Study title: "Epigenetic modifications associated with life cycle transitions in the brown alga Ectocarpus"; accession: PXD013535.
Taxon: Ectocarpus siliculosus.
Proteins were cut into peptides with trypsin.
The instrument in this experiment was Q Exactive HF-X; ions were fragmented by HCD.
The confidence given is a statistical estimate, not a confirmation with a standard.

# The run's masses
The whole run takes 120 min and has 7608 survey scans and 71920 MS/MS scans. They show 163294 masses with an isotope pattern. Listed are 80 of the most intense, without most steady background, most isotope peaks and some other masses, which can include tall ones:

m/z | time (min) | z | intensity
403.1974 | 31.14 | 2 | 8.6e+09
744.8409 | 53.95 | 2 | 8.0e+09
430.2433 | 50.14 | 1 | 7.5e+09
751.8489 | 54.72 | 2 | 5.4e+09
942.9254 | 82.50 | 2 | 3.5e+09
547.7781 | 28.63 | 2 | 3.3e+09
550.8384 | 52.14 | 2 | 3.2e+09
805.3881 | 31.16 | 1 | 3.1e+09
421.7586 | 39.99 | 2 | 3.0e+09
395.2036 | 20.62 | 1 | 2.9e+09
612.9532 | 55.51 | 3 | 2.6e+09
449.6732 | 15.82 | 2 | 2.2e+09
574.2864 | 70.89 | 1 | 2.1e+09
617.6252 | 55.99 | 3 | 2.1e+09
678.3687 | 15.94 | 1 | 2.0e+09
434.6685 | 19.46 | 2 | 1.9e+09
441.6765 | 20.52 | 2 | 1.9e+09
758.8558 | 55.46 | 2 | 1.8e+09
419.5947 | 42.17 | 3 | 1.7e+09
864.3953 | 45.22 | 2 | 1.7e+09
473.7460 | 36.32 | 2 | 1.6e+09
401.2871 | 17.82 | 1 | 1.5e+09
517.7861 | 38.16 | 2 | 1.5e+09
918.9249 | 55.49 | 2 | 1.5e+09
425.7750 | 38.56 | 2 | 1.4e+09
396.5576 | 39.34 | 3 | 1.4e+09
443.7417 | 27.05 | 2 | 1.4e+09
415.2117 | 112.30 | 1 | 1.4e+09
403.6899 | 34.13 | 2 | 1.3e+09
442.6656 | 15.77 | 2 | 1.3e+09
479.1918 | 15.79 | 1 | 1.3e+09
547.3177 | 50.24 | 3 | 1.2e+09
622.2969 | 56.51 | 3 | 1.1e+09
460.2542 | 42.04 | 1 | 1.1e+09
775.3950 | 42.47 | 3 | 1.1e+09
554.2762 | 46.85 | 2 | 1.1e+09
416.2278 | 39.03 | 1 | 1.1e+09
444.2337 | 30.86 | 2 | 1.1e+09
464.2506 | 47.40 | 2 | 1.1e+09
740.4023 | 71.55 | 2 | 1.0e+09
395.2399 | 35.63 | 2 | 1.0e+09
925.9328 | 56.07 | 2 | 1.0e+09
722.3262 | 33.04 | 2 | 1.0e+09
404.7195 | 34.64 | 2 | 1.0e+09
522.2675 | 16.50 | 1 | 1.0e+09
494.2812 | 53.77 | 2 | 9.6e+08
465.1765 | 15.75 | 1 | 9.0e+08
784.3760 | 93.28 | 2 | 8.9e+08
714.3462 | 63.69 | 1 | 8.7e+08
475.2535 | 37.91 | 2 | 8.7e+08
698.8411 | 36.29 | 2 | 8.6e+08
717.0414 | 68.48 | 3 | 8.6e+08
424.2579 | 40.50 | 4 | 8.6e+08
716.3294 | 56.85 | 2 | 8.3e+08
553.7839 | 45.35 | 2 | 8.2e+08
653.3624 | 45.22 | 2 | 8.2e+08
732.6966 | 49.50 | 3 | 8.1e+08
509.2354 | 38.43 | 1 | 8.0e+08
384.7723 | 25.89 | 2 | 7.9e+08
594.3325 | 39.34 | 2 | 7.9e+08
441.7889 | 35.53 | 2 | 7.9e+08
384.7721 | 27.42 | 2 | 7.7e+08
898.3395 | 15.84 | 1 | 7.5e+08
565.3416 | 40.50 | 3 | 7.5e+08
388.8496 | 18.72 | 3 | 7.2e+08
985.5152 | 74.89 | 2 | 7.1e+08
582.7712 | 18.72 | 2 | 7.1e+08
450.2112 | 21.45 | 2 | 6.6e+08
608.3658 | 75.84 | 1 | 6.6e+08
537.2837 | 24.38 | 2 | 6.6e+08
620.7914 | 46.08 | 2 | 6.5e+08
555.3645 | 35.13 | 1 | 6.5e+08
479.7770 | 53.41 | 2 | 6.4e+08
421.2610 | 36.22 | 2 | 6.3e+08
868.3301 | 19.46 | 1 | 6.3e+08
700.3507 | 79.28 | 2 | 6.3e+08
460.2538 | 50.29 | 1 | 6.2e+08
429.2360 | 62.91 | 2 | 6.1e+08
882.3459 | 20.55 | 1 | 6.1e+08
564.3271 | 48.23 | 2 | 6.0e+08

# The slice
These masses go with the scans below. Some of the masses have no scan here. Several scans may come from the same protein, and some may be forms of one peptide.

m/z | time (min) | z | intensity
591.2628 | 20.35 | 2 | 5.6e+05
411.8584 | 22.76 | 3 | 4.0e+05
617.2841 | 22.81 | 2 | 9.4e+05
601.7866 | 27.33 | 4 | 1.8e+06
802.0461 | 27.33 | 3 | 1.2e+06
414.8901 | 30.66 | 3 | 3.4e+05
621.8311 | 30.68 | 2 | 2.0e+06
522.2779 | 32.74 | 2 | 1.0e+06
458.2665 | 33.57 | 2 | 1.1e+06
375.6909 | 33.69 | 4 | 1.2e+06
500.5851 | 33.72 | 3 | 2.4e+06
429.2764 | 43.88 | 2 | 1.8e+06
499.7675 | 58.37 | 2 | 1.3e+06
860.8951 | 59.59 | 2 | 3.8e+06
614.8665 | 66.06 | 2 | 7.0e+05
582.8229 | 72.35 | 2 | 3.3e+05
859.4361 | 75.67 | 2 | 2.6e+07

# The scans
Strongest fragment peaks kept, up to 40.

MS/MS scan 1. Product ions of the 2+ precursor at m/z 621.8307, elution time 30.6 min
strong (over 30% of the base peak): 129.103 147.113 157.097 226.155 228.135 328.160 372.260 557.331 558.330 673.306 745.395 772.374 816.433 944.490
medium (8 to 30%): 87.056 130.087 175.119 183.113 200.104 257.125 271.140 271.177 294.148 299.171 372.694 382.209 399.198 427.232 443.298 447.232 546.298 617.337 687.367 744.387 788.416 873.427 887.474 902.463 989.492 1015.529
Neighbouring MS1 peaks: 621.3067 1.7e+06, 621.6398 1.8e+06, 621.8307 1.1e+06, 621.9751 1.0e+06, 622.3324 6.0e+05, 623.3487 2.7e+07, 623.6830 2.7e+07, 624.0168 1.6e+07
What each peak is:
* 175.119 = y1
* 447.232 = y5
* 546.298 = y6
* 617.337 = y7
* 745.395 = y9
* 816.433 = y10
* 887.474 = y11
* 944.490 = y12
* 1015.529 = y13
* 157.097 = b2
* 228.135 = b3
* 299.171 = b4
* 427.232 = b6
* 129.103 = a2
* 271.177 = a4
* 200.104 = int GAA
* 257.125 = int GAAG
* 271.140 = int AAGA
ID: VGAAGAAGAAVGAGSR - 99%

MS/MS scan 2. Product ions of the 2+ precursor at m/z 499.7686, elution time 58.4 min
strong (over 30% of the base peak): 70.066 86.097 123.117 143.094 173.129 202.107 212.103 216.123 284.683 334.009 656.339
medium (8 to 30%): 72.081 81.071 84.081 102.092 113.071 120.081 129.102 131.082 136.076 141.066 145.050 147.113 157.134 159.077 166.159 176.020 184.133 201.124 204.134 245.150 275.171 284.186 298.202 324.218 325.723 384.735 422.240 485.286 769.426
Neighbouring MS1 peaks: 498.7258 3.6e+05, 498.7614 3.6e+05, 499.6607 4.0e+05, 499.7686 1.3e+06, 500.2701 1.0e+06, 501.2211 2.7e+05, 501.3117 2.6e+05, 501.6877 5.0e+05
What each peak is:
* 147.113 = y1
* 204.134 = y2
* 275.171 = y3
* 422.240 = y4
* 656.339 = y6
* 769.426 = y7
* 159.077 = b2
* 129.102 = y1-18
* 141.066 = b2-18
* 212.103 = b3-18
* 131.082 = a2
* 84.081 = K-17 immonium
* 86.097 = L/I immonium
* 120.081 = F immonium
ID: GTAISFFAGK - 99%

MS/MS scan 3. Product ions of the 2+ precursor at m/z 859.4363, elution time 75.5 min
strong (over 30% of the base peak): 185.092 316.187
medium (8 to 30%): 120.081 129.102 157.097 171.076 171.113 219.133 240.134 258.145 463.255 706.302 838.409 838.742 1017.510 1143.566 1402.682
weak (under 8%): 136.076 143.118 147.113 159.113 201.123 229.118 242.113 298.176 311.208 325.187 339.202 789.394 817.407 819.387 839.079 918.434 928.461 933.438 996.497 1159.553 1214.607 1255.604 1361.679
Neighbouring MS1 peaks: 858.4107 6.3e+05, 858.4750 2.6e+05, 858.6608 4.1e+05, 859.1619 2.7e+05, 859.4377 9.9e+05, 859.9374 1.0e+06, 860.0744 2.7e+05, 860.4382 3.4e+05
What each peak is:
* 219.133 = y2
* 316.187 = y3
* 463.255 = y4
* 1361.679 = y12
* 1255.604 = b12
* 1402.682 = b13
* 201.123 = y2-18
* 298.176 = y3-18
* 171.076 = b2-18
* 242.113 = b3-18
* 157.097 = int PS-28
* 185.092 = int PS
* 325.187 = int PLN
* 120.081 = F immonium
ID: TSAPLNLKDDEAFPSL - 90%

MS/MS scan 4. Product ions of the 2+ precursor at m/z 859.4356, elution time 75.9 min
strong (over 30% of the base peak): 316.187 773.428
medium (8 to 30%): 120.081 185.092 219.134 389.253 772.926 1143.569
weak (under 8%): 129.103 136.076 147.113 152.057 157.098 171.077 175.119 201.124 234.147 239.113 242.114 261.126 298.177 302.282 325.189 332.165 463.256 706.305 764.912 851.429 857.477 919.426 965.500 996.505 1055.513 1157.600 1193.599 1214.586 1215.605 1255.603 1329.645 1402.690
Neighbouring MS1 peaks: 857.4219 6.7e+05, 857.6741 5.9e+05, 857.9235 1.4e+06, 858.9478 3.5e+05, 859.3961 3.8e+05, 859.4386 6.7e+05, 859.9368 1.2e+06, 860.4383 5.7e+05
Same precursor as scan 3 and at about the same time. The peaks in common include that scan's b13, y2, y3 and y4.
What each peak is:
* 219.134 = y2
* 316.187 = y3
* 463.256 = y4
* 1402.690 = b13
* 201.124 = y2-18
* 298.177 = y3-18
* 171.077 = b2-18
* 242.114 = b3-18
* 325.189 = int PLN
* 120.081 = F immonium
ID: TSAPLNLKDDEAFPSL - 60%

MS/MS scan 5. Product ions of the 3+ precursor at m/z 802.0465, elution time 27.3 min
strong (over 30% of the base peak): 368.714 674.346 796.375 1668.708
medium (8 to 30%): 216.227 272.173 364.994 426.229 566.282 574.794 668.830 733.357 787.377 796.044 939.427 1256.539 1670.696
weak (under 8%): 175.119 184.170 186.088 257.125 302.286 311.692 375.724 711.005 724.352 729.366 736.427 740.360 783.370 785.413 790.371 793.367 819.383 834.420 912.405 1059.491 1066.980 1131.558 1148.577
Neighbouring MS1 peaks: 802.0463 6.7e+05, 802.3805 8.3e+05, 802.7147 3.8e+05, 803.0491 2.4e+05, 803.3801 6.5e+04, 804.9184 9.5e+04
What each peak is:
* 175.119 = y1
* 272.173 = y2
* 311.692 = y5^2+
* 736.427 = y7
* 368.714 = y7^2+
* 426.229 = y8^2+
* 1148.577 = y11
* 574.794 = y11^2+
* 668.830 = y13^2+
* 733.357 = y14^2+
* 819.383 = y16^2+
* 912.405 = y18^2+
* 186.088 = b3
* 257.125 = b4
* 939.427 = b11
* 1256.539 = b14
* 1668.708 = b18
* 1066.980 = b23^2+
* 834.420 = y8-17
* 1131.558 = y11-17
* 566.282 = y11-17^2+
* 724.352 = y14-18^2+
* 796.044 = parent-18^3+
* 796.375 = parent-17^3+
ID: AGGAPGR[Methyl]GEGDESTPAEDGGPPRPR - 99%

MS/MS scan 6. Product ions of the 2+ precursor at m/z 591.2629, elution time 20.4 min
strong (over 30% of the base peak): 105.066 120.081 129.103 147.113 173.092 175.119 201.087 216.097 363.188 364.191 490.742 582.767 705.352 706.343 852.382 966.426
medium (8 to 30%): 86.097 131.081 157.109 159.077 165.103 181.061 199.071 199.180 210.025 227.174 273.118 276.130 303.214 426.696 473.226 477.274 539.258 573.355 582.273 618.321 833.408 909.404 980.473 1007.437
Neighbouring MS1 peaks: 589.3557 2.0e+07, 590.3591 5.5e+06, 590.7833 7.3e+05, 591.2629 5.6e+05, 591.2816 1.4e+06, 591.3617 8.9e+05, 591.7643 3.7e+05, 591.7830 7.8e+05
What each peak is:
* 175.119 = y1
* 539.258 = y4
* 852.382 = y7
* 426.696 = y7^2+
* 909.404 = y8
* 966.426 = y9
* 216.097 = b2
* 273.118 = b3
* 157.109 = y1-18
* 199.071 = b2-17
ID: SQGGPSEYNSR - 99%

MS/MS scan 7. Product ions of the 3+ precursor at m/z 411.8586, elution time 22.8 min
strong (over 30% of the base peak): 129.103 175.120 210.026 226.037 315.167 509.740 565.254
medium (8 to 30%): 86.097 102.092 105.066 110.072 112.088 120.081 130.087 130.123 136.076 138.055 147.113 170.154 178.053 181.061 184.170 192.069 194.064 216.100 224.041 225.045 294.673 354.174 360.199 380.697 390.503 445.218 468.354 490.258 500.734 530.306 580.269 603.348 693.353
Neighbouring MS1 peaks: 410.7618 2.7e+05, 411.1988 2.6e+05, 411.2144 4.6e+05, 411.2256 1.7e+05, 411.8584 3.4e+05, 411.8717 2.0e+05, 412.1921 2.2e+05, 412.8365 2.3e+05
What each peak is:
* 175.120 = y1
* 294.673 = y4^2+
* 380.697 = y6^2+
* 445.218 = y7^2+
* 509.740 = y8^2+
* 216.100 = b2
* 500.734 = y8-18^2+
* 565.254 = y9-17^2+
* 112.088 = R-17 immonium
ID: SQEEGDAWRR - 90%

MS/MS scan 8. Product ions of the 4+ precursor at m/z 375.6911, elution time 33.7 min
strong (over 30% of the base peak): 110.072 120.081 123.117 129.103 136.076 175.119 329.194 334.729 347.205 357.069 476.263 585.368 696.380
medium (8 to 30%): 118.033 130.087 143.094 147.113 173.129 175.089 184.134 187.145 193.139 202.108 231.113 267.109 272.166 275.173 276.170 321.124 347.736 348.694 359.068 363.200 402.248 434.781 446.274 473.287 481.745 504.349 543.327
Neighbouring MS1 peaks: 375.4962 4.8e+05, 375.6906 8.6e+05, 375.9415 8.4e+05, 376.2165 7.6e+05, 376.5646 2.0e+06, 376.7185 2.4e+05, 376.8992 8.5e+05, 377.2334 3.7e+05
What each peak is:
* 175.119 = y1
* 363.200 = y3
* 696.380 = y6
* 348.694 = y6^2+
* 481.745 = y8^2+
* 110.072 = H immonium
* 120.081 = F immonium
* 136.076 = Y immonium
ID: NFYIEHPHVTSR - 90%

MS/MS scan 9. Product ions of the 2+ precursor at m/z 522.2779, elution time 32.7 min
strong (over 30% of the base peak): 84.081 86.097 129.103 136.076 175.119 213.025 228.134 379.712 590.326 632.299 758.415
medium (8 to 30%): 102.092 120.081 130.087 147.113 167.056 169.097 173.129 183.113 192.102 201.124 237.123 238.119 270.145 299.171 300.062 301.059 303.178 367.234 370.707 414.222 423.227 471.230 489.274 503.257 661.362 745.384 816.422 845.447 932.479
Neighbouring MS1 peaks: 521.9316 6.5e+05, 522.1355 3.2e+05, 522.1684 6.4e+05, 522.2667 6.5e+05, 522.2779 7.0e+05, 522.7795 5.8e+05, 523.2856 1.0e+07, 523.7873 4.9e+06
What each peak is:
* 175.119 = y1
* 303.178 = y2
* 503.257 = y4
* 632.299 = y5
* 745.384 = y6
* 816.422 = y7
* 228.134 = b2
* 299.171 = b3
* 86.097 = L/I immonium
ID: LNALEAEQR - 99%

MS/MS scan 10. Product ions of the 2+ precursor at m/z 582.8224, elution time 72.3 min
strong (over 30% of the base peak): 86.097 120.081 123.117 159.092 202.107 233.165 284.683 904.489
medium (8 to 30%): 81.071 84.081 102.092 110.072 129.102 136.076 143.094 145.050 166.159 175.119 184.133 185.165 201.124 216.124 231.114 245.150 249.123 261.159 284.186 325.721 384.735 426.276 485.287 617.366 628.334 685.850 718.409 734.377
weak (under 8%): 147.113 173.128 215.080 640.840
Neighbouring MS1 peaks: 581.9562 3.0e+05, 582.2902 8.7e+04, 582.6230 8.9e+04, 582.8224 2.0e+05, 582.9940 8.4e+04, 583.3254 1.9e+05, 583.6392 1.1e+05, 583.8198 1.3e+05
What each peak is:
* 175.119 = y1
* 617.366 = y5
* 718.409 = y6
* 904.489 = y7
* 261.159 = b2
* 233.165 = a2
* 86.097 = L/I immonium
* 120.081 = F immonium
* 159.092 = W immonium
ID: LFWTTEIVR - 98%

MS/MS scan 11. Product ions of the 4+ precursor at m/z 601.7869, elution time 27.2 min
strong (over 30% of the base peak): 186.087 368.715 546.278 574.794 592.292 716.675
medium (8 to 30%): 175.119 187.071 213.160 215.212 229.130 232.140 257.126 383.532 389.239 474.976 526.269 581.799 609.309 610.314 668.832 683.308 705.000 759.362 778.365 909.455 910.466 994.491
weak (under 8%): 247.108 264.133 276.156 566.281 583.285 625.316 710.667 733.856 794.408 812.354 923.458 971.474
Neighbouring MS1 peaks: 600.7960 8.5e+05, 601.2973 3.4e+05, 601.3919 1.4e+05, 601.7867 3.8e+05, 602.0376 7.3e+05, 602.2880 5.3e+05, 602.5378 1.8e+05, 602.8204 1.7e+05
Same neutral mass as scan 5, in a different charge state and at about the same time. The peaks in common include that scan's b3, b4, y1, y7^2+, y11^2+ and y13^2+.
What each peak is:
* 175.119 = y1
* 368.715 = y7^2+
* 526.269 = y10^2+
* 574.794 = y11^2+
* 383.532 = y11^3+
* 625.316 = y12^2+
* 668.832 = y13^2+
* 716.675 = y21^3+
* 759.362 = y23^3+
* 778.365 = y24^3+
* 186.087 = b3
* 257.126 = b4
* 566.281 = y11-17^2+
* 229.130 = a4
* 187.071 = int GE
ID: AGGAPGR[Methyl]GEGDESTPAEDGGPPRPR - 90%

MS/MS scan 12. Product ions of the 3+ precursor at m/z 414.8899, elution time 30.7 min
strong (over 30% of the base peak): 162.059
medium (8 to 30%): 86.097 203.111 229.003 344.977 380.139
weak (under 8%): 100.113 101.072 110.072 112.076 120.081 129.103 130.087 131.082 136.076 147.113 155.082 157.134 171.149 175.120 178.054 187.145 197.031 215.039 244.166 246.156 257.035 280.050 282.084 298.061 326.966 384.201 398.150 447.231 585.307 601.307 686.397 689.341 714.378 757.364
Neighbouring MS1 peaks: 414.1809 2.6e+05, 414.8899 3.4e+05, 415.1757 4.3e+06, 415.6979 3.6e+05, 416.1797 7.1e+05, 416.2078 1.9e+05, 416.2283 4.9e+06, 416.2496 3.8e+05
What each peak is:
* 175.120 = y1
* 447.231 = y5
* 129.103 = a2
ID: VGAAGAAGAAVGAGSR - 60% or GGVGGGRGGGVTSPK - 10%
More than one peptide fits the precursor and some of the fragments.

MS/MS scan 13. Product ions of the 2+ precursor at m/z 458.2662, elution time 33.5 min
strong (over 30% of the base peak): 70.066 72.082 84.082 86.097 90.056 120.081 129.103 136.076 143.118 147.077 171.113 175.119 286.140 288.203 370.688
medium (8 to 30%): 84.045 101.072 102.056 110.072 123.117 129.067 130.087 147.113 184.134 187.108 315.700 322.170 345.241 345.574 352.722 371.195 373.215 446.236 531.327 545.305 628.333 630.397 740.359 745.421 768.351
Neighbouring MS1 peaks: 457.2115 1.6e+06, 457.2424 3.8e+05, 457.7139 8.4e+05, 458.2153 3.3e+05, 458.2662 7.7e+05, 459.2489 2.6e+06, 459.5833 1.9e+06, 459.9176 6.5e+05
What each peak is:
* 175.119 = y1
* 288.203 = y2
* 531.327 = y4
* 630.397 = y5
* 315.700 = y5^2+
* 745.421 = y6
* 373.215 = y6^2+
* 171.113 = b2
* 286.140 = b3
* 628.333 = b6
* 143.118 = a2
* 72.082 = V immonium
* 84.082 = K-17 immonium
* 86.097 = L/I immonium
ID: GLDVKDIR - 75%

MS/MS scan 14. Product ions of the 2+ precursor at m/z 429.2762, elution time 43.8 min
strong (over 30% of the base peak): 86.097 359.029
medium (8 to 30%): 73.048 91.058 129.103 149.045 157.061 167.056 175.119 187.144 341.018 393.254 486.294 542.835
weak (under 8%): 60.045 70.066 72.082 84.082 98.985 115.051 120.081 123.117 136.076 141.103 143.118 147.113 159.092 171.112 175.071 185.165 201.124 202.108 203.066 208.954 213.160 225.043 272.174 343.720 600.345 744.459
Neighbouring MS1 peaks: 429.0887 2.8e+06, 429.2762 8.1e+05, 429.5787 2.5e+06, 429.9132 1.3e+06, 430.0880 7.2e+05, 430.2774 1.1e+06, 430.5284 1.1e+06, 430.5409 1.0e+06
What each peak is:
* 147.113 = y1
* 744.459 = y8
* 171.112 = b2
* 129.103 = y1-18
* 143.118 = a2
* 72.082 = V immonium
* 84.082 = K-17 immonium
* 86.097 = L/I immonium
ID: LGGGLIVTK - 90%

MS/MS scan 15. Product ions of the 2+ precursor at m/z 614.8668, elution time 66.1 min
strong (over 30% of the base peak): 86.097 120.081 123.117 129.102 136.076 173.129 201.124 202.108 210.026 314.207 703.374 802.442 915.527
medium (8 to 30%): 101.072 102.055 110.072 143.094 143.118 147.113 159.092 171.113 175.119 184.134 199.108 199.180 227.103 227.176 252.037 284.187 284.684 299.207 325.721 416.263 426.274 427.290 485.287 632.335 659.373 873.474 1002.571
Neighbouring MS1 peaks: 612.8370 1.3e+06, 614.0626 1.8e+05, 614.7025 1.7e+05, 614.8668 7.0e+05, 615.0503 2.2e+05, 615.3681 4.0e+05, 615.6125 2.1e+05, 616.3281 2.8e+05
What each peak is:
* 175.119 = y1
* 416.263 = y4
* 632.335 = y6
* 703.374 = y7
* 802.442 = y8
* 915.527 = y9
* 201.124 = b2
* 314.207 = b3
* 427.290 = b4
* 173.129 = a2
* 143.118 = int VA-28
* 171.113 = int VA
* 199.180 = int LI-28
* 227.176 = int LI
* 86.097 = L/I immonium
ID: SLILVATDVAAR - 99%

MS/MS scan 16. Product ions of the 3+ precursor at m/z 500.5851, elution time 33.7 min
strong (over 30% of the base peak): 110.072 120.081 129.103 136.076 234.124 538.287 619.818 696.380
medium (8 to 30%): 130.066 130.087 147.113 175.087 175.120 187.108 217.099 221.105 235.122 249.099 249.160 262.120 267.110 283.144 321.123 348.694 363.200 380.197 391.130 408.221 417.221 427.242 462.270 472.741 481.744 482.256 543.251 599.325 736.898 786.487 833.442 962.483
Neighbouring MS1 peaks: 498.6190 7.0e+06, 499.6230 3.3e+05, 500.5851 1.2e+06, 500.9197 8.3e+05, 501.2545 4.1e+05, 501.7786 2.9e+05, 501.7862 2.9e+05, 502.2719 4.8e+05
The same neutral mass as scan 8, at another charge and at about the same time. Recurring here: that scan's y1, y3, y6, y6^2+ and y8^2+.
What each peak is:
* 175.120 = y1
* 363.200 = y3
* 462.270 = y4
* 599.325 = y5
* 696.380 = y6
* 348.694 = y6^2+
* 833.442 = y7
* 417.221 = y7^2+
* 962.483 = y8
* 481.744 = y8^2+
* 538.287 = y9^2+
* 619.818 = y10^2+
* 262.120 = b2
* 408.221 = y7-18^2+
* 472.741 = y8-18^2+
* 234.124 = a2
* 249.099 = int EH-18
* 267.110 = int EH
* 380.197 = int IEH
* 110.072 = H immonium
* 120.081 = F immonium
* 136.076 = Y immonium
ID: NFYIEHPHVTSR - 99%

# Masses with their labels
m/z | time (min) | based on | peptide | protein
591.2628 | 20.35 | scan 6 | SQGGPSEYNSR | Uncharacterized protein (D8LJL2)
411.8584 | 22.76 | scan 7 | SQEEGDAWRR | RNA helicase (D8LRW1)
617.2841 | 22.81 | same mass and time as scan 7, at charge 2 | SQEEGDAWRR | RNA helicase (D8LRW1)
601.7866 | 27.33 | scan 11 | AGGAPGR[Methyl]GEGDESTPAEDGGPPRPR | Hyaluronan/mRNA-binding protein domain-containing protein (D7FZM3)
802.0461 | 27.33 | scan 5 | AGGAPGR[Methyl]GEGDESTPAEDGGPPRPR | Hyaluronan/mRNA-binding protein domain-containing protein (D7FZM3)
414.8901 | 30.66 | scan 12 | VGAAGAAGAAVGAGSR (uncertain) | Uncharacterized protein (D8LJL2), if the peptide is right
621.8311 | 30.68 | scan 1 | VGAAGAAGAAVGAGSR | Uncharacterized protein (D8LJL2)
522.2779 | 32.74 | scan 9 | LNALEAEQR | DUF4110 domain-containing protein (D8LC32)
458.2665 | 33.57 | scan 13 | GLDVKDIR (uncertain) | RNA helicase (D8LRW1), if the peptide is right
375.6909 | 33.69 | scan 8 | NFYIEHPHVTSR | RNA helicase (D8LRW1)
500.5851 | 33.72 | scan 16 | NFYIEHPHVTSR | RNA helicase (D8LRW1)
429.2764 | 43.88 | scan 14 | LGGGLIVTK | Uncharacterized protein (D8LJL2)
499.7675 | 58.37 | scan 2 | GTAISFFAGK | RNA helicase (D8LRW1)
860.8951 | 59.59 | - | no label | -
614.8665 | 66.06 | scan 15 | SLILVATDVAAR | RNA helicase (D8LRW1)
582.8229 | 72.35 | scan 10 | LFWTTEIVR | DUF4110 domain-containing protein (D8LC32)
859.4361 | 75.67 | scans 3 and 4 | TSAPLNLKDDEAFPSL | Hyaluronan/mRNA-binding protein domain-containing protein (D7FZM3)

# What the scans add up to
- Scans 1, 6 and 14: 3 peptides of Uncharacterized protein (Esi_0026_0084, D8LJL2). These scans cover residues 179-205 and 239-247 of its 355 residues. Scan 12 may belong here too.
- Scans 2, 7, 8, 15 and 16: 4 peptides of RNA helicase (Esi_0007_0206, D8LRW1). These scans cover residues 24-45, 357-368 and 404-413 of its 467 residues. Scan 13 may belong here too.
- Scans 3, 5 and 11: 2 peptides of Hyaluronan/mRNA-binding protein domain-containing protein (Esi_0378_0023, D7FZM3). These scans cover residues 412-436 and 473-488 of its 488 residues. Scan 4 may belong here too.
- Scans 9 and 10: 2 peptides of DUF4110 domain-containing protein (Esi_0010_0143, D8LC32). These scans cover residues 705-713 and 752-760 of its 783 residues.